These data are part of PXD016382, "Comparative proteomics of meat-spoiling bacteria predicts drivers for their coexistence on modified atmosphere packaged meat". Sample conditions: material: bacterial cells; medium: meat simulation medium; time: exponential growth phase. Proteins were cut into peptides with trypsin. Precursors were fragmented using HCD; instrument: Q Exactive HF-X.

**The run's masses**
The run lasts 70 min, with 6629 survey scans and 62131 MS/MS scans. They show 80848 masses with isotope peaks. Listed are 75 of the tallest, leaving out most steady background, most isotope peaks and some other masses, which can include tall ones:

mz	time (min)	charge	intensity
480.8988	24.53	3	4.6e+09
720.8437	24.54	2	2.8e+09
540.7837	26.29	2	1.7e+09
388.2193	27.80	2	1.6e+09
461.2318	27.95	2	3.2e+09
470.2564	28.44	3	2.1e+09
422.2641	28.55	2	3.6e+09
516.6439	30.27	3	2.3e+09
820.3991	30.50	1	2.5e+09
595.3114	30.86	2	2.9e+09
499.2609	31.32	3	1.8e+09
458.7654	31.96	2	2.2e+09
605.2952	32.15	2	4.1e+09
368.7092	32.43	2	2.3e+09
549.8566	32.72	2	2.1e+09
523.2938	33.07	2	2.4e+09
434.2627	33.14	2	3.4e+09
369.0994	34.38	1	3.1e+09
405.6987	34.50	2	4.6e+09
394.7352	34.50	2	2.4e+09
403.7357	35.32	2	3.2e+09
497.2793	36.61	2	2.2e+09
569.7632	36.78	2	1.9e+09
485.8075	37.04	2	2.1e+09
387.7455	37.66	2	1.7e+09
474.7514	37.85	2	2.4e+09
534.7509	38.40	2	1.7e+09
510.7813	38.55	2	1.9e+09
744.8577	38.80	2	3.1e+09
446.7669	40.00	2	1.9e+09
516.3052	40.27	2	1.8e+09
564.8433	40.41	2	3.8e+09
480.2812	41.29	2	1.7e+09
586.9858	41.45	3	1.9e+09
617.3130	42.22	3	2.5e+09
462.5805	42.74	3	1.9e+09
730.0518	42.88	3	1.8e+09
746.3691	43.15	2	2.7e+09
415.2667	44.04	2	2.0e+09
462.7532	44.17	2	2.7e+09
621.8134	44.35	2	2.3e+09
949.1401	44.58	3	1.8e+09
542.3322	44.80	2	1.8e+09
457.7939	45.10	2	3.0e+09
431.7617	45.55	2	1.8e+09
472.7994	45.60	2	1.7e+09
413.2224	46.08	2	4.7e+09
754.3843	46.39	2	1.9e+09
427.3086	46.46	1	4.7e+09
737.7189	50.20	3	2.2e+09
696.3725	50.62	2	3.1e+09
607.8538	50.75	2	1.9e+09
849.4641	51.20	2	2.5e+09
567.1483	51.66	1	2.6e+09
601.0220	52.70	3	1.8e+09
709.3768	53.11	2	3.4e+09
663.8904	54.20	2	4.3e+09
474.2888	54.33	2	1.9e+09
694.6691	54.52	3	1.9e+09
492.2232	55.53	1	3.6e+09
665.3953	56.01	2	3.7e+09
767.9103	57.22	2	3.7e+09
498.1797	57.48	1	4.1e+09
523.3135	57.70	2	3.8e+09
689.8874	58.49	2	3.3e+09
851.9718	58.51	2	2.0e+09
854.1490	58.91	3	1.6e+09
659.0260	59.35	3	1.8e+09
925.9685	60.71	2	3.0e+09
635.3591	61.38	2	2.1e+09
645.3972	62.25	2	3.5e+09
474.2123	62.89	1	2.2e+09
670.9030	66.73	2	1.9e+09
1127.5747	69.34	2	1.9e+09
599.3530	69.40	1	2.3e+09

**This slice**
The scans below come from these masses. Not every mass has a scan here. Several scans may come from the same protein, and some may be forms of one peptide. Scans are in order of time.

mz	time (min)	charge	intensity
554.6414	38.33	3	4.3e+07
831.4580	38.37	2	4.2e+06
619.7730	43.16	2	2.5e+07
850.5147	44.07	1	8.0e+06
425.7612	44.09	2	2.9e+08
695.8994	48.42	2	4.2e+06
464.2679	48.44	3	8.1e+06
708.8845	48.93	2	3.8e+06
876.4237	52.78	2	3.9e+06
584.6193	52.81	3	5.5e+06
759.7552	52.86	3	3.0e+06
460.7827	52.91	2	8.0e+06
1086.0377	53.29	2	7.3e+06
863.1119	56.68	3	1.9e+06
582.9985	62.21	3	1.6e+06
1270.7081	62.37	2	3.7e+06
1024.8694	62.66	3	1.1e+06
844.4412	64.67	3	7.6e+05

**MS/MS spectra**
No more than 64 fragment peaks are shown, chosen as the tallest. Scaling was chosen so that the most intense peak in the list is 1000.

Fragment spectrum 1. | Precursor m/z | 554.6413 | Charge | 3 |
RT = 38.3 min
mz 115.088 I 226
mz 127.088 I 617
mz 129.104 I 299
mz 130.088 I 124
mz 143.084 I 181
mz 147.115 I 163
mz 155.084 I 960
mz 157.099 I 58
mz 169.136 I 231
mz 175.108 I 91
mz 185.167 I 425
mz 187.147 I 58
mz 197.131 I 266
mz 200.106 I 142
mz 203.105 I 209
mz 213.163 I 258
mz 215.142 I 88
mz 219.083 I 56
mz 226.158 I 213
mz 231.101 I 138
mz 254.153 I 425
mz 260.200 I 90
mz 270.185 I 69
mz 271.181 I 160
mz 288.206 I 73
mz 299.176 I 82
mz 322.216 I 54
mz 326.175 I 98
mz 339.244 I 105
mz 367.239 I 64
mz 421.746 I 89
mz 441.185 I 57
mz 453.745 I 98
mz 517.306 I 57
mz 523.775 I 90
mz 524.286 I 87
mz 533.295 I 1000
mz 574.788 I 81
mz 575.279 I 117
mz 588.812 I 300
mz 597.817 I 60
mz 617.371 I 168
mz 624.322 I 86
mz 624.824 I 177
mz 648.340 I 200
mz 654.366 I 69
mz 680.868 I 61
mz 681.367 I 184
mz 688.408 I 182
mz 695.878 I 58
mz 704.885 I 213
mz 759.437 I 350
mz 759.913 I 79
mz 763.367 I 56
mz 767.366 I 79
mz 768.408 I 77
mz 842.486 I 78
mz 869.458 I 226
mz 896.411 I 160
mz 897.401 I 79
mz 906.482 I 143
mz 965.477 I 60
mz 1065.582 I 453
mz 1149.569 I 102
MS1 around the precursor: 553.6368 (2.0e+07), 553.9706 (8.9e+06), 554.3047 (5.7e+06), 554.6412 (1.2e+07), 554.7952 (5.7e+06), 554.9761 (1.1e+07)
What each peak is: 147.115 y1; 260.200 y2; 517.306 y4; 654.366 y5; 768.408 y6; 869.458 y7; 1065.582 y9; 533.295 y9^2; 597.817 y10^2; 648.340 y11^2; 704.885 y12^2; 155.084 b2; 254.153 b3; 367.239 b4; 129.104 y1-18; 130.088 y1-17; 524.286 y9-18^2; 588.812 y10-18^2; 695.878 y12-18^2; 127.088 a2; 226.158 a3; 339.244 a4; 169.136 int PV-28; 185.167 int VL-28; 187.147 int LT-28; 197.131 int PV; 203.105 int TE-28; 213.163 int VL; 215.142 int LT; 231.101 int TE; 326.175 int EPV
Leading candidate: GPVLTEPVTNHEQLK
Confidence in the match: 99%
Next best: none in contention
From: D-alanine--D-alanine ligase (ddl, A0AAW9JSS1)

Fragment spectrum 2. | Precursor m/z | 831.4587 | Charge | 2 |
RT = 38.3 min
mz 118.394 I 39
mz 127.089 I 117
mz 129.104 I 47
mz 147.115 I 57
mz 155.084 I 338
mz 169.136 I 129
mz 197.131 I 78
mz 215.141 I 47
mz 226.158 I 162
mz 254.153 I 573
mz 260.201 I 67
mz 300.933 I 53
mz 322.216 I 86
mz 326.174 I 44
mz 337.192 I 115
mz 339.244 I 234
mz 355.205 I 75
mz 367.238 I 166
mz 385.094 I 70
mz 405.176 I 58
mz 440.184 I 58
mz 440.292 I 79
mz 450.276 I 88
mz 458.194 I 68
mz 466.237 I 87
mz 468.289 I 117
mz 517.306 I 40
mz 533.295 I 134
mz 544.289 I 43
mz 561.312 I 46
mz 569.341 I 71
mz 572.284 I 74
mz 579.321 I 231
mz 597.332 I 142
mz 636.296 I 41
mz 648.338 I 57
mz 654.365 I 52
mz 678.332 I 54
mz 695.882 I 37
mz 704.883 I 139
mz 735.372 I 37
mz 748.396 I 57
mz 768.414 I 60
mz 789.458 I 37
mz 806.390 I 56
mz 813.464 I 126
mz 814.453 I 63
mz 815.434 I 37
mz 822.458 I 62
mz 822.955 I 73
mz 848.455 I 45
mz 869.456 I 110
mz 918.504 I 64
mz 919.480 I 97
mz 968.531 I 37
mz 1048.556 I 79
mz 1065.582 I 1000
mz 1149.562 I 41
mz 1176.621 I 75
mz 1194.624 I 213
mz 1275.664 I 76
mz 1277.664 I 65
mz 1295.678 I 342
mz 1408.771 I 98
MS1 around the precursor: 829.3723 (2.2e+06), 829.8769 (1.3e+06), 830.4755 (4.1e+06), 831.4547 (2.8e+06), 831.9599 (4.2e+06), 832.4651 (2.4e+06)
The same neutral mass as scan 1, in a different charge state and at about the same time. Shared peaks include that scan's y4, y5, y6, y7, y9, y9^2, y11^2 and y12^2.
What each peak is: 147.115 y1; 260.201 y2; 517.306 y4; 654.365 y5; 768.414 y6; 869.456 y7; 968.531 y8; 1065.582 y9; 533.295 y9^2; 1194.624 y10; 1295.678 y11; 648.338 y11^2; 1408.771 y12; 704.883 y12^2; 155.084 b2; 254.153 b3; 367.238 b4; 468.289 b5; 597.332 b6; 129.104 y1-18; 1048.556 y9-17; 1176.621 y10-18; 1277.664 y11-18; 695.882 y12-18^2; 450.276 b5-18; 579.321 b6-18; 127.089 a2; 226.158 a3; 339.244 a4; 440.292 a5; 569.341 a6; 822.458 precursor-18^2; 169.136 int PV-28; 197.131 int PV; 215.141 int LT; 326.174 int EPV; 678.332 int PVTNHE; 822.955 precursor-18^2 13C
Leading candidate: GPVLTEPVTNHEQLK
Confidence in the match: 99%
Next best: none in contention
From: D-alanine--D-alanine ligase (ddl, A0AAW9JSS1)

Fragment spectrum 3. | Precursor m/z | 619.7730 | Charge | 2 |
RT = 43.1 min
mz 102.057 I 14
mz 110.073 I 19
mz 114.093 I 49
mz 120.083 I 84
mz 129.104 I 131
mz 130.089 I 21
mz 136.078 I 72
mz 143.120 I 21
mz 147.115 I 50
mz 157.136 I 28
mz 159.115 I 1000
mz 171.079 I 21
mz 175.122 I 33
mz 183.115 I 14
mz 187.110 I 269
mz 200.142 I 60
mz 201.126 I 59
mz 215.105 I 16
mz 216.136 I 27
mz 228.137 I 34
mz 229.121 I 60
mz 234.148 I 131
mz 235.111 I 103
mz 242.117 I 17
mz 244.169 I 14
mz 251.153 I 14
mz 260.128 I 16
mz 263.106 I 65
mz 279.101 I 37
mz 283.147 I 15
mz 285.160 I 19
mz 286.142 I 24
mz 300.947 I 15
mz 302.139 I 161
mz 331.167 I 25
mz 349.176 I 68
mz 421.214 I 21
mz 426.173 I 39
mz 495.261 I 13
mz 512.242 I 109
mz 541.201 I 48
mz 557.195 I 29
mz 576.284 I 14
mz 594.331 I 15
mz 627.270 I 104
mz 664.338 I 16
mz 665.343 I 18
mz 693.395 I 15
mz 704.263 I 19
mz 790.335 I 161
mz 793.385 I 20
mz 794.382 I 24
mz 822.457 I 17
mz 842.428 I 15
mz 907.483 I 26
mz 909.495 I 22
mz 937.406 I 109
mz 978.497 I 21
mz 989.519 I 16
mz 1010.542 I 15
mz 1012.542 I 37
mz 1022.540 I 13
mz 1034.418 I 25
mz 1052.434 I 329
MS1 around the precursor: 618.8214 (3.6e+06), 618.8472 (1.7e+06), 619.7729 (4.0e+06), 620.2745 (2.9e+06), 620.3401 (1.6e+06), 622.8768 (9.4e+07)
What each peak is: 147.115 y1; 234.148 y2; 349.176 y3; 512.242 y4; 627.270 y5; 790.335 y6; 937.406 y7; 1052.434 y8; 187.110 b2; 302.139 b3; 129.104 y1-18; 130.089 y1-17; 216.136 y2-18; 331.167 y3-18; 1034.418 y8-18; 159.115 a2; 215.105 int VD; 235.111 int DF-28; 263.106 int DF; 279.101 int YD; 426.173 int DFY; 541.201 int DFYD; 557.195 int YDYD; 120.083 imm. F; 136.078 imm. Y
Leading candidate: SVDFYDYDSK
Confidence in the match: 99%
Next best: none in contention
From: D-alanine--D-alanine ligase (ddl, A0AAW9JSS1)

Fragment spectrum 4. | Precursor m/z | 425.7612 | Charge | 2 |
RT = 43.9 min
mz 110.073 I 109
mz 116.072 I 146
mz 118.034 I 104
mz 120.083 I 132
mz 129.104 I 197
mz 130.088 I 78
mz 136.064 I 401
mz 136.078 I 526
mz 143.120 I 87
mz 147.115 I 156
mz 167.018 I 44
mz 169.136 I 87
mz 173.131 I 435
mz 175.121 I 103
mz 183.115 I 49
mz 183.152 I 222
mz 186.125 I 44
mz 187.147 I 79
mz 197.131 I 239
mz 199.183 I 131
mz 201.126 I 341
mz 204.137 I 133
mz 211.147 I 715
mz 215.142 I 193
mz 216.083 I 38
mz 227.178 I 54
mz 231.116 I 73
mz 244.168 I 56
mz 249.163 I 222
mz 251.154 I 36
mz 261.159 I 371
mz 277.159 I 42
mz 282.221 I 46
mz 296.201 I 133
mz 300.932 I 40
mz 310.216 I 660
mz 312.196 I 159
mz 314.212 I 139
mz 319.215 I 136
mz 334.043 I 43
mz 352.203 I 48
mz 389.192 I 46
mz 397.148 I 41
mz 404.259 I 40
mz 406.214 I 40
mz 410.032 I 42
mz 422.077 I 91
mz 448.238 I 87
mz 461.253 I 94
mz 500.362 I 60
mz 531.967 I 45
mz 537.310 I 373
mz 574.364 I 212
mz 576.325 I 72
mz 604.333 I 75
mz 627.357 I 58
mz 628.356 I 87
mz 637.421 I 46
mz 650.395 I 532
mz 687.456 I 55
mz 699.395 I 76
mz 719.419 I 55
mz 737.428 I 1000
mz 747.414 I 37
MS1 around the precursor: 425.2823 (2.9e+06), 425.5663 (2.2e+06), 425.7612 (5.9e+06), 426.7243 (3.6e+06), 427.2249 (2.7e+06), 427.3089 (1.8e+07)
What each peak is: 147.115 y1; 204.137 y2; 261.159 y3; 537.310 y5; 650.395 y6; 737.428 y7; 201.126 b2; 314.212 b3; 129.104 y1-18; 130.088 y1-17; 186.125 y2-18; 406.214 y4-18; 719.419 y7-18; 183.115 b2-18; 296.201 b3-18; 173.131 a2; 199.183 int LI-28; 227.178 int LI; 249.163 int IY-28; 277.159 int IY; 136.078 imm. Y
Leading candidate: ISLIYGGK
Confidence in the match: 95%
Next best: none in contention
From: D-alanine--D-alanine ligase (ddl, A0AAW9JSS1)

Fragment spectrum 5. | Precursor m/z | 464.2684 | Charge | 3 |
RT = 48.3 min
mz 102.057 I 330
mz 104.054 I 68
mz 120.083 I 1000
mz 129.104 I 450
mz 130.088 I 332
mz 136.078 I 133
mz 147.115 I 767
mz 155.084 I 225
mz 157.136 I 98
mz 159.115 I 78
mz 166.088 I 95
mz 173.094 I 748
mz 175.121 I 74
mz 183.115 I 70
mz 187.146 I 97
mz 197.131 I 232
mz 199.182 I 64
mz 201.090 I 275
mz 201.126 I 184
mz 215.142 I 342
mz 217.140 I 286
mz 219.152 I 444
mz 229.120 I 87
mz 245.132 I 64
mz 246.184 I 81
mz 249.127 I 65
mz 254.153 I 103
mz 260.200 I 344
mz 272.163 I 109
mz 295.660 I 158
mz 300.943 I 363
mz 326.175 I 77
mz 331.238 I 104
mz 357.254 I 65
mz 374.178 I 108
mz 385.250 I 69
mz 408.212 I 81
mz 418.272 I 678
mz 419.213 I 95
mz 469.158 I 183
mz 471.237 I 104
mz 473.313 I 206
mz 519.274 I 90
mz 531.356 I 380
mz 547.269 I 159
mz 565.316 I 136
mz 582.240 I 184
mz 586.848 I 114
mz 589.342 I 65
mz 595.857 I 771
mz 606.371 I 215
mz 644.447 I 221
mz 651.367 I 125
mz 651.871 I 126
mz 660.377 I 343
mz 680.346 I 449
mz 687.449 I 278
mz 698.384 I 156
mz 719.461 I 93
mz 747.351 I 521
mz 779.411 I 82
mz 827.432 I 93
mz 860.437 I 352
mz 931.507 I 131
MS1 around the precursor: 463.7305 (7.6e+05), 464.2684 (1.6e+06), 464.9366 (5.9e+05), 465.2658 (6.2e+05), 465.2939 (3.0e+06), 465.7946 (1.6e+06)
What each peak is: 147.115 y1; 260.200 y2; 331.238 y3; 418.272 y4; 531.356 y5; 644.447 y6; 595.857 y10^2; 660.377 y11^2; 201.090 b2; 471.237 b4; 747.351 b6; 374.178 b6^2; 860.437 b7; 129.104 y1-18; 130.088 y1-17; 201.126 y4-17^2; 586.848 y10-18^2; 651.367 y11-18^2; 651.871 y11-17^2; 173.094 a2; 254.153 int ISA-18; 272.163 int ISA; 385.250 int LISA; 547.269 int ENRF; 102.057 imm. E; 120.083 imm. F
Leading candidate: AENRFELISAIK
Confidence in the match: 99%
Next best: none in contention
From: D-alanine--D-alanine ligase (ddl, A0AAW9JSS1)

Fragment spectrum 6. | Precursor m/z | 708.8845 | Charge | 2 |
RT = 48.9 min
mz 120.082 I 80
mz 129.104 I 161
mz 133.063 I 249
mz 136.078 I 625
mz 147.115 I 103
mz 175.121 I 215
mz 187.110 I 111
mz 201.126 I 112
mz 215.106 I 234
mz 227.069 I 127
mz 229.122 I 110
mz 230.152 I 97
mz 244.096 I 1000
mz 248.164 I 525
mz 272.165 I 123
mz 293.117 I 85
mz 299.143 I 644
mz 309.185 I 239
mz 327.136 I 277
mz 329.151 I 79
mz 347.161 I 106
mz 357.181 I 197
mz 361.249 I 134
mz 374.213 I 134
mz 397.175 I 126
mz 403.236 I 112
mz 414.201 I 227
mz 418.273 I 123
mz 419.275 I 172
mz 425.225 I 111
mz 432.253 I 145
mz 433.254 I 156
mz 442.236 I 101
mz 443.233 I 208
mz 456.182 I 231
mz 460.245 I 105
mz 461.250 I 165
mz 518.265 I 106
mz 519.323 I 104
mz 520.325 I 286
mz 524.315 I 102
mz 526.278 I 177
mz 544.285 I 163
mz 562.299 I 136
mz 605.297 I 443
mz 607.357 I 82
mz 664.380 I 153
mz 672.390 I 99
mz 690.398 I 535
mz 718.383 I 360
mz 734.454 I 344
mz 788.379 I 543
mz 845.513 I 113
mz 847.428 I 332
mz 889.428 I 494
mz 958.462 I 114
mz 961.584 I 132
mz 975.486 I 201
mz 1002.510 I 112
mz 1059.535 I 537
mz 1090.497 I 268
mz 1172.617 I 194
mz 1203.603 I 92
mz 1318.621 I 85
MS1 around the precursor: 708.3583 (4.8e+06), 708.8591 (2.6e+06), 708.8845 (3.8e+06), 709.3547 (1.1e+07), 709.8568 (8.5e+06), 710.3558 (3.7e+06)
What each peak is: 147.115 y1; 248.164 y2; 361.249 y3; 524.315 y4; 734.454 y6; 961.584 y8; 327.136 b2; 456.182 b3; 129.104 y1-18; 230.152 y2-18; 299.143 a2; 357.181 int EVQ; 374.213 int PIY; 136.078 imm. Y
Leading candidate: YYEVQPIYITK
Confidence in the match: 99%
Next best: none in contention
From: D-alanine--D-alanine ligase (ddl, A0AAW9JSS1)
Probable co-eluting peptide: VDLDQEISDVER (2+), giving 175.121 y1; 215.106 b2; 403.236 y3; 518.265 y4; 605.297 y5; 718.383 y6; 847.428 y7; 975.486 y8; 1203.603 y10; 1318.621 y11

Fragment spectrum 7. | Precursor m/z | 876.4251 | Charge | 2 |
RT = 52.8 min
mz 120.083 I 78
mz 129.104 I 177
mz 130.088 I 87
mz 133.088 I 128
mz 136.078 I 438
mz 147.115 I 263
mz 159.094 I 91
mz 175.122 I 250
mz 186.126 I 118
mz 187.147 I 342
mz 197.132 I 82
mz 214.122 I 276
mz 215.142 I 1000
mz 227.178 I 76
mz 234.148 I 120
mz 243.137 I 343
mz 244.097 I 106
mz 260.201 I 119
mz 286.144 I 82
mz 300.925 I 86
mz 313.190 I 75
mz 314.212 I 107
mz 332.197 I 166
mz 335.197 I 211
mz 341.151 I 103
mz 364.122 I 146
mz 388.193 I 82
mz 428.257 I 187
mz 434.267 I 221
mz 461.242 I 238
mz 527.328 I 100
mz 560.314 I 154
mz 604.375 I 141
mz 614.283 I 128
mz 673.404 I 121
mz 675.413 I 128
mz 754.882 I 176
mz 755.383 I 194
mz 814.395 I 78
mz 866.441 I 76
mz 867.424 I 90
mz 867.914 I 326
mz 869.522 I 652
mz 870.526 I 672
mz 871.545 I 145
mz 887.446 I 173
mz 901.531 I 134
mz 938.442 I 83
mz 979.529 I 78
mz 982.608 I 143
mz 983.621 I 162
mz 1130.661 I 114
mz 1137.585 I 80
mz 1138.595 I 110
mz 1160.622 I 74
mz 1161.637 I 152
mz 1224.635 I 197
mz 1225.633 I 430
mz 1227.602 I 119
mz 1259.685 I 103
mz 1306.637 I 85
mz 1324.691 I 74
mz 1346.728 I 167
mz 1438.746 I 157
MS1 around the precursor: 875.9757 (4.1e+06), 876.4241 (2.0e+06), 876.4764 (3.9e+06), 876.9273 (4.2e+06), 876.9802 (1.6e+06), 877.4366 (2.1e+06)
What each peak is: 175.122 y1; 938.442 y7; 754.882 y11^2; 244.097 b2; 814.395 b6; 867.424 precursor-18^2; 867.914 precursor-17^2; 120.083 imm. F; 159.094 imm. W; 755.383 y11^2 13C
Leading candidate: NEWLRDEEQVFMR
Confidence in the match: 90%
Next best: none in contention
From: D-alanine--D-alanine ligase (ddl, A0AAW9JSS1)
Probable co-eluting peptide: TLVNVSDSM(ox)IAGIVTSK (2+), giving 147.115 y1; 215.142 b2; 234.148 y2; 314.212 b3; 335.197 y3; 428.257 b4; 434.267 y4; 527.328 b5; 604.375 y6; 675.413 y7; 1224.635 y12

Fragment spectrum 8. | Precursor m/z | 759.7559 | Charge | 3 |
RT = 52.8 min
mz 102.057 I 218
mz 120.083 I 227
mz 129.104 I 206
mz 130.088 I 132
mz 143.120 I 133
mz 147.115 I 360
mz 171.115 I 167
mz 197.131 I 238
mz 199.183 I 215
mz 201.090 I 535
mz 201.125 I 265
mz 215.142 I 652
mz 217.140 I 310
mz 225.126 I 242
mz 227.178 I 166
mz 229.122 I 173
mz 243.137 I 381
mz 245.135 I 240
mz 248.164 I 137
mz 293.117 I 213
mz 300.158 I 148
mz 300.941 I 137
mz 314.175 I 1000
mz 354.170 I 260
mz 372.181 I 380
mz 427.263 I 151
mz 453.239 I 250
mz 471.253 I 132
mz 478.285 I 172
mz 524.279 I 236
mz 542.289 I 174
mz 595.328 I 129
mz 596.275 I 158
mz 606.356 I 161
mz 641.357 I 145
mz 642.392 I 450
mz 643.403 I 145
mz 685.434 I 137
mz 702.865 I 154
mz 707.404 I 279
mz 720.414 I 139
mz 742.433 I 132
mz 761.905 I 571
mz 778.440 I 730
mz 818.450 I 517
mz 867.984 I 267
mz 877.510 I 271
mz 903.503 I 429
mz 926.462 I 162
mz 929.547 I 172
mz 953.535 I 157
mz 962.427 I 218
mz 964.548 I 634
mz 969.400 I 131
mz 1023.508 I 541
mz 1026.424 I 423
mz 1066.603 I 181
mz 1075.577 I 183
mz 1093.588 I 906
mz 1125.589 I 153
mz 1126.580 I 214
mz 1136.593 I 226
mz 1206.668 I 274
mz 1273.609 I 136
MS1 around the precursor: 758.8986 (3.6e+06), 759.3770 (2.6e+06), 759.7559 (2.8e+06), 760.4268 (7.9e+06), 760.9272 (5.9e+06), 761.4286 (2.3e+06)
What each peak is: 147.115 y1; 642.392 y6; 929.547 y9; 1066.603 y10; 761.905 y15^2; 818.450 y16^2; 867.984 y17^2; 903.503 y18^2; 243.137 b2; 372.181 b3; 471.253 b4; 542.289 b5; 641.357 b6; 129.104 y1-18; 130.088 y1-17; 225.126 b2-18; 354.170 b3-18; 453.239 b4-18; 524.279 b5-18; 102.057 a1; 215.142 a2; 300.158 int EVA
Leading candidate: EIEVAVLGNADVHTSVPGEIVK isolated at M+1
Confidence in the match: 90%
Next best: none in contention
From: D-alanine--D-alanine ligase (ddl, A0AAW9JSS1)

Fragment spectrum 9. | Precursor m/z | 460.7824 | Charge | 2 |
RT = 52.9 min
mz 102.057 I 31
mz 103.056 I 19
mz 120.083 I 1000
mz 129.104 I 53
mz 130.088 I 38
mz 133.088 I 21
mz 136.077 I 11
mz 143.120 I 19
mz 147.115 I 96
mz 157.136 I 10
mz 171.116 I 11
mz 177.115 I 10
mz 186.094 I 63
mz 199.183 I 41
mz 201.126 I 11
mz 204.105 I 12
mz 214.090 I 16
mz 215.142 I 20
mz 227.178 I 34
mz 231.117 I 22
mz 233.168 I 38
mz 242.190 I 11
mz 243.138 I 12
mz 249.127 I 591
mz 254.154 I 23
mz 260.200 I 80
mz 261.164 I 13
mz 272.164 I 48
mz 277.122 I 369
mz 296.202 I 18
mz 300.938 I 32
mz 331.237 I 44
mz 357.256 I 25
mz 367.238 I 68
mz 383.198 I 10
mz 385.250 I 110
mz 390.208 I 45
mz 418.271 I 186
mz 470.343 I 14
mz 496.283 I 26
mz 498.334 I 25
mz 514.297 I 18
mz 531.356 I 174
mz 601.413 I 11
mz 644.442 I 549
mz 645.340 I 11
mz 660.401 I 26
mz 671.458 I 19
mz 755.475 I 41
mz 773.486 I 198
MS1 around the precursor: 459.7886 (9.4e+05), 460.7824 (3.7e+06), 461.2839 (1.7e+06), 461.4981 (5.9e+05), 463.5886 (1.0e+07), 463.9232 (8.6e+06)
Relative to scan 5, this peptide measures about 470.23 Da lighter. Shared peaks include scan 5's y1, y2, y3, y4, y5 and y6. Shifted by that mass: scan 5's b6 to 277.122 (b2 here), b7 to 390.208 (b3 here).
What each peak is: 147.115 y1; 260.200 y2; 331.237 y3; 418.271 y4; 531.356 y5; 644.442 y6; 773.486 y7; 277.122 b2; 390.208 b3; 129.104 y1-18; 130.088 y1-17; 242.190 y2-18; 201.126 y4-17^2; 755.475 y7-18; 249.127 a2; 199.183 int LI-28; 215.142 int EL-28; 227.178 int LI; 243.138 int EL; 254.154 int ISA-18; 272.164 int ISA; 385.250 int LISA; 102.057 imm. E; 120.083 imm. F
Leading candidate: FELISAIK
Confidence in the match: 99%
Next best: none in contention
From: D-alanine--D-alanine ligase (ddl, A0AAW9JSS1)

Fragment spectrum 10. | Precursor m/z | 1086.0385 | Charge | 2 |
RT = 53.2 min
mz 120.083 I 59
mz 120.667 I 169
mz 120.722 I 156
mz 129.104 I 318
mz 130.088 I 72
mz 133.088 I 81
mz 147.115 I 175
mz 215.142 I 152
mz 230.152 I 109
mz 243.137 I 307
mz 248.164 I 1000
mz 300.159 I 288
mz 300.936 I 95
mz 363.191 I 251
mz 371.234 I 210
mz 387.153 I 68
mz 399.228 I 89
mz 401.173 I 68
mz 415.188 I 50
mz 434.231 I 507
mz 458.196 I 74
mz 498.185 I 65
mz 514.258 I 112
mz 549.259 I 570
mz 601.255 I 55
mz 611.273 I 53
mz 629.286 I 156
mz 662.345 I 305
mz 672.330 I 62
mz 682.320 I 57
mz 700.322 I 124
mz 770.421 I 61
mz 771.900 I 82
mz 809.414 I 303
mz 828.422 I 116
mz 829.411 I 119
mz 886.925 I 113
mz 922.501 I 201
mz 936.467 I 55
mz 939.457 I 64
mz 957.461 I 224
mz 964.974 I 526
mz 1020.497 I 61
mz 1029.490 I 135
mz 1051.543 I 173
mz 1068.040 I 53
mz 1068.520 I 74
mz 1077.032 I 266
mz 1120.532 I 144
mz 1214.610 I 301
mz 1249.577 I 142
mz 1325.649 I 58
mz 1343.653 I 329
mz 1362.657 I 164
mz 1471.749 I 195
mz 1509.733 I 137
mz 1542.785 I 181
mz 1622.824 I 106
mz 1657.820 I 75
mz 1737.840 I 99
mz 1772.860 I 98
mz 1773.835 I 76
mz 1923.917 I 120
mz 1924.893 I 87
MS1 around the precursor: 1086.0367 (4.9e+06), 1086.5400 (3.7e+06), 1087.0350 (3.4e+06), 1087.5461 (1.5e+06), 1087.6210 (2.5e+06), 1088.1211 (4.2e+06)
What each peak is: 147.115 y1; 1068.520 y9; 1542.785 y13; 771.900 y13^2; 1657.820 y14; 829.411 y14^2; 401.173 b4; 514.258 b5; 629.286 b6; 130.088 y1-17; 611.273 b6-18; 1343.653 b12-17; 672.330 b12-17^2; 129.104 a2; 1077.032 precursor-18^2; 120.083 imm. F
Leading candidate: VGDEIDPTYIEKTFVMEGK
Confidence in the match: 35%
Next best: none in contention
From: PRD domain-containing protein (RAK27_10085, A0AAW9JQQ1), if the peptide is right

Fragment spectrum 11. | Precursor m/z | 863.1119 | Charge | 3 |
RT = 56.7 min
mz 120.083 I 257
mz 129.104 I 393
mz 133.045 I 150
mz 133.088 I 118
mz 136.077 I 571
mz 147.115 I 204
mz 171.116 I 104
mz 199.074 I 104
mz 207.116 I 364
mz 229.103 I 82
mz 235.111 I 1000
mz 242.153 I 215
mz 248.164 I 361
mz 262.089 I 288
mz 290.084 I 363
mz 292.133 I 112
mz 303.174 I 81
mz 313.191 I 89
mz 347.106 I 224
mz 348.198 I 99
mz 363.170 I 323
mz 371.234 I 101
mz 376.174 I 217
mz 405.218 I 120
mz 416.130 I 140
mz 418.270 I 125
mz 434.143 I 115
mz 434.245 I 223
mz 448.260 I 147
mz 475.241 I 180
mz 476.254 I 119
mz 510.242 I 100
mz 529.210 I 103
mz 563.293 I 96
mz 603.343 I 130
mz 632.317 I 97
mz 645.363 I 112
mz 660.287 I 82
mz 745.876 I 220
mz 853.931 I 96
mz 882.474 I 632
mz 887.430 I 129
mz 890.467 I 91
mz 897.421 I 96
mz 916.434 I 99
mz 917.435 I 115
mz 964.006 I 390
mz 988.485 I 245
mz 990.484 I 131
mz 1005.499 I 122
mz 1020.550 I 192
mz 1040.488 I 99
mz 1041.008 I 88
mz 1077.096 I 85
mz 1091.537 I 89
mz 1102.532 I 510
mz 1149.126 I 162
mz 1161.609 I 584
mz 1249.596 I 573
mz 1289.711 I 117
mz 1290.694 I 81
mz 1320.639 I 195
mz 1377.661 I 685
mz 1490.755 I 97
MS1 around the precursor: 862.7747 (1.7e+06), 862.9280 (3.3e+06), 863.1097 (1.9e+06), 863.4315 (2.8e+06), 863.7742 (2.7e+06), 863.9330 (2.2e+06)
What each peak is: 147.115 y1; 248.164 y2; 418.270 y4; 1161.609 y12; 1289.711 y13; 882.474 y17^2; 964.006 y18^2; 1020.550 y19^2; 1077.096 y20^2; 1149.126 y22^2; 290.084 b2; 347.106 b3; 434.143 b4; 129.104 y1-18; 416.130 b4-18; 529.210 b5-18; 133.045 a1; 262.089 a2; 371.234 int GSLL; 376.174 int PMF; 475.241 int PMFV; 603.343 int PMFVK; 120.083 imm. F; 136.077 imm. Y
Leading candidate: C(cam)EGSLLYPMFVKPANMGSSVGITK isolated at M+1
Confidence in the match: 90%
Next best: none in contention
From: D-alanine--D-alanine ligase (ddl, A0AAW9JSS1)

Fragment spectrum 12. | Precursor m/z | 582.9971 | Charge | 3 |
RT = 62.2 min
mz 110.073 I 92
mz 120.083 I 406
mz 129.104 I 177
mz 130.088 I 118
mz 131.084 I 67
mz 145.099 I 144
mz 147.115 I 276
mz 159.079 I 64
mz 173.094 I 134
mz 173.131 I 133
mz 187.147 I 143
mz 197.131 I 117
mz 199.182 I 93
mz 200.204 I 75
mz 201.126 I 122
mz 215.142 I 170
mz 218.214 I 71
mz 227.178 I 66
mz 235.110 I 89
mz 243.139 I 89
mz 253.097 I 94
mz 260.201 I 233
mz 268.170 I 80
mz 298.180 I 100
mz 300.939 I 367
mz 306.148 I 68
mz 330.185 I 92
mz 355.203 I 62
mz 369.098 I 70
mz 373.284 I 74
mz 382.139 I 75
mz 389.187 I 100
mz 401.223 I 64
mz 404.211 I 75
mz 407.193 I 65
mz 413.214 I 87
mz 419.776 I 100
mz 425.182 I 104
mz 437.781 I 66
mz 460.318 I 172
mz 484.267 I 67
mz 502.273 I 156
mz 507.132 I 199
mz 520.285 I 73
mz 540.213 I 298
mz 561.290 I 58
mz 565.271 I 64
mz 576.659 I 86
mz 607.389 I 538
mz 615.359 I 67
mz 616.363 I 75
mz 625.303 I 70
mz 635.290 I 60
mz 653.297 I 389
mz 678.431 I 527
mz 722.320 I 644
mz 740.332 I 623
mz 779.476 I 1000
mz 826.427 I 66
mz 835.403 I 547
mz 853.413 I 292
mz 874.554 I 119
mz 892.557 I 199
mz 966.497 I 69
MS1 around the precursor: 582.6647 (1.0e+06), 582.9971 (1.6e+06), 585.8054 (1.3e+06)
What each peak is: 147.115 y1; 260.201 y2; 373.284 y3; 187.147 y3^2; 460.318 y4; 607.389 y5; 678.431 y6; 779.476 y7; 892.557 y8; 159.079 b2; 425.182 b4; 540.213 b5; 653.297 b6; 740.332 b7; 853.413 b8; 966.497 b9; 129.104 y1-18; 130.088 y1-17; 874.554 y8-18; 437.781 y8-18^2; 635.290 b6-18; 722.320 b7-18; 835.403 b8-18; 131.084 a2; 625.303 a6; 576.659 precursor-17^3; 145.099 int TA-28; 173.094 int TA; 173.131 int IS-28; 197.131 int LT-18; 199.182 int IL-28; 201.126 int IS; 215.142 int LT; 227.178 int IL; 235.110 int FS; 253.097 int HD; 306.148 int AFS; 382.139 int EHD; 110.073 imm. H; 120.083 imm. F
Leading candidate: SAEHDISILTAFSIIK isolated at M+2
Confidence in the match: 99%
Next best: none in contention
From: D-alanine--D-alanine ligase (ddl, A0AAW9JSS1)

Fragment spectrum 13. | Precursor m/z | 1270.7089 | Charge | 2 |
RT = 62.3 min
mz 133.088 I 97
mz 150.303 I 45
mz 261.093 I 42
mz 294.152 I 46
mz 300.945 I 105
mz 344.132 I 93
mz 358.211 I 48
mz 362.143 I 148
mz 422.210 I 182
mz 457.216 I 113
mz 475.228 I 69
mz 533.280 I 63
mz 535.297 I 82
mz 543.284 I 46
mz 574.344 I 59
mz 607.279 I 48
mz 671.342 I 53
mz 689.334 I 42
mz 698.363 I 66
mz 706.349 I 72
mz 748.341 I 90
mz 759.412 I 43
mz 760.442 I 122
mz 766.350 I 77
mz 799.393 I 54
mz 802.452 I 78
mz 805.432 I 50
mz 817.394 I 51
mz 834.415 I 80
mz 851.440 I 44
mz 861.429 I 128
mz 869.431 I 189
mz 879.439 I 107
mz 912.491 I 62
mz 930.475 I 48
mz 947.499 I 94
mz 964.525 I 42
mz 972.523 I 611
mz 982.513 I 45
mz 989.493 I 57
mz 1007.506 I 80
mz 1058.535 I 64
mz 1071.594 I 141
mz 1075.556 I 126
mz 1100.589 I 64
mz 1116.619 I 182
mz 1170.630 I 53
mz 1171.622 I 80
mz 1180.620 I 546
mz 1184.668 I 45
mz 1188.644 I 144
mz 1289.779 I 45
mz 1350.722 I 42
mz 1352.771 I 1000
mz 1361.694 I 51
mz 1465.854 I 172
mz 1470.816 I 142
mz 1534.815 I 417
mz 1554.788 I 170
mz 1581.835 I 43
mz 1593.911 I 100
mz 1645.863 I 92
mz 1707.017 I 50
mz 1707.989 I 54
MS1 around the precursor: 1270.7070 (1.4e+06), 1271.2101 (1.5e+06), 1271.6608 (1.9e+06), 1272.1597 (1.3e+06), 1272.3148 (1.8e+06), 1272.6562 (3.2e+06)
What each peak is: 574.344 y5; 760.442 y7; 972.523 y9; 1071.594 y10; 1352.771 y13; 1465.854 y14; 1593.911 y15; 1707.017 y16; 607.279 b5; 706.349 b6; 834.415 b7; 947.499 b8; 1075.556 b9; 1188.644 b10; 475.228 b4-17; 930.475 b8-17; 1058.535 b9-17; 1170.630 b10-18; 1171.622 b10-17
Leading candidate: YLTNDVQLQIPALVPDSVSAQLR
Confidence in the match: 90%
Next best: none in contention
From: D-alanine--D-alanine ligase (ddl, A0AAW9JSS1)
Probable co-eluting peptide: METIFSGIQPSGIPTIGNYIGAM(ox)K (2+), giving 261.093 b2; 294.152 y2; 362.143 b3; 422.210 y4; 535.297 y5; 698.363 y6; 766.350 b7; 869.431 y8; 879.439 b8; 982.513 y9; 1007.506 b9; 1180.620 y11; 1350.722 y13; 1361.694 b13; 1534.815 y15

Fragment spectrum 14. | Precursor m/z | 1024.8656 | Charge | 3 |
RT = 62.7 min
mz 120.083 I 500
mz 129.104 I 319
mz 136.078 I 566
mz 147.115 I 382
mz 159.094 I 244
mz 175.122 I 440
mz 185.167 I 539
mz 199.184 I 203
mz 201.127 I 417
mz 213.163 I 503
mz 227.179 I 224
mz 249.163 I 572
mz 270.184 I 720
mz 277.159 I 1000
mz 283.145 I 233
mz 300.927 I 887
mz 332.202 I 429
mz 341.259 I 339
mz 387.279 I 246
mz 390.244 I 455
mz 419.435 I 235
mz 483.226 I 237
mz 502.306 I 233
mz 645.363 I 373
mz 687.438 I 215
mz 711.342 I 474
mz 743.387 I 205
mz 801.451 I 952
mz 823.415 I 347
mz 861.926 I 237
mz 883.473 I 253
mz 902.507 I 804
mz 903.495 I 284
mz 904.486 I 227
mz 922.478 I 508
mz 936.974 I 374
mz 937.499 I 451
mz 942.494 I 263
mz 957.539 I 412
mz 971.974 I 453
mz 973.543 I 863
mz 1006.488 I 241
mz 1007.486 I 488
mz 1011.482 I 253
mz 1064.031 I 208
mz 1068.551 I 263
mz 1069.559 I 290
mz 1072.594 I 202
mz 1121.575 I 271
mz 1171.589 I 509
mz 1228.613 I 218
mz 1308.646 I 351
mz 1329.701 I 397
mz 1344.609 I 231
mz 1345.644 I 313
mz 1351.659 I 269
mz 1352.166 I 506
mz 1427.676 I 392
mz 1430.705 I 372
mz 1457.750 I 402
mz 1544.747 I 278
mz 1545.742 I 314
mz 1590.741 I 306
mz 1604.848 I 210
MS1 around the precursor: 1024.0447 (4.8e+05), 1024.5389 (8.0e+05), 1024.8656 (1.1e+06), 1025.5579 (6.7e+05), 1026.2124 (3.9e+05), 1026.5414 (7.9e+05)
What each peak is: -
Leading candidate: no peptide assigned

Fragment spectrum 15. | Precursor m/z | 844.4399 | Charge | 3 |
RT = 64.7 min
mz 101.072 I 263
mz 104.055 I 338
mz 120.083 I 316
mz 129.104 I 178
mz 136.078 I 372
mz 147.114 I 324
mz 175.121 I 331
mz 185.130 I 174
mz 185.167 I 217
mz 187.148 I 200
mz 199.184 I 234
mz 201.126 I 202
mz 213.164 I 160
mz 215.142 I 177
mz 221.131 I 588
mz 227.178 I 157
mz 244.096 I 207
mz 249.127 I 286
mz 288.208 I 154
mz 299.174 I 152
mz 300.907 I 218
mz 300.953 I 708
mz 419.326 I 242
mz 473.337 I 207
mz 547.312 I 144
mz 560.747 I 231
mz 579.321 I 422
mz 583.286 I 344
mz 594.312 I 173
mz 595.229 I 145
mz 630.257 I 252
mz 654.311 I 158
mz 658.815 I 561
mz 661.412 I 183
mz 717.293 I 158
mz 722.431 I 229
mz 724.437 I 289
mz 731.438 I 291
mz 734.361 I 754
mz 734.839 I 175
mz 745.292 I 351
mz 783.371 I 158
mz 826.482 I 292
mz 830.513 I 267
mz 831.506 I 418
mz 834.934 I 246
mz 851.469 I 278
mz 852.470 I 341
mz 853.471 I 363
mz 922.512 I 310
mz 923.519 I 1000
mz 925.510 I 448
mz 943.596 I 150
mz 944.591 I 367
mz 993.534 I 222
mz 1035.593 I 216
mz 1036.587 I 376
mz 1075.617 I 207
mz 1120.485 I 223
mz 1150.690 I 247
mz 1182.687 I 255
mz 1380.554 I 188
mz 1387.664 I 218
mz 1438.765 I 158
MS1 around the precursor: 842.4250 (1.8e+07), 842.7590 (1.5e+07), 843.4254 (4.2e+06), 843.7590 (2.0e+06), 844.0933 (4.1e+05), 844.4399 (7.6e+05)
What each peak is: -
Leading candidate: unassigned

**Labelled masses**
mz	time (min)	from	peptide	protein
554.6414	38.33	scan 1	GPVLTEPVTNHEQLK	ddl
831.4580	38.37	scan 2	GPVLTEPVTNHEQLK	ddl
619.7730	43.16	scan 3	SVDFYDYDSK	ddl
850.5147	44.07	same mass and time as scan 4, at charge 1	ISLIYGGK	ddl
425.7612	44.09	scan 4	ISLIYGGK	ddl
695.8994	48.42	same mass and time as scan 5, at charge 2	AENRFELISAIK	ddl
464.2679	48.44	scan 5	AENRFELISAIK	ddl
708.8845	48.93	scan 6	YYEVQPIYITK	ddl
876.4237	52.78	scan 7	NEWLRDEEQVFMR	ddl
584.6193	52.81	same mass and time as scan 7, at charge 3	NEWLRDEEQVFMR	ddl
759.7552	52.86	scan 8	EIEVAVLGNADVHTSVPGEIVK isolated at M+1	ddl
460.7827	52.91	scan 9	FELISAIK	ddl
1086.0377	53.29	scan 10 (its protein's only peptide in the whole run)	VGDEIDPTYIEKTFVMEGK (only a guess)	PRD domain-containing protein (A0AAW9JQQ1), if the peptide is right (rests on one peptide)
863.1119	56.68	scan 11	C(cam)EGSLLYPMFVKPANMGSSVGITK isolated at M+1	ddl
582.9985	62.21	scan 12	SAEHDISILTAFSIIK isolated at M+2	ddl
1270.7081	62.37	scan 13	YLTNDVQLQIPALVPDSVSAQLR	ddl
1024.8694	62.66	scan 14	no label	-
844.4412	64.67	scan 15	no label	-

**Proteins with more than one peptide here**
- Scans 1, 2, 3, 4, 5, 6, 7, 8, 9, 11, 12 and 13: 11 peptides of D-alanine--D-alanine ligase (ddl, A0AAW9JSS1). These scans cover residues 3-26, 32-42, 49-63, 155-203 and 222-276 of its 359 residues.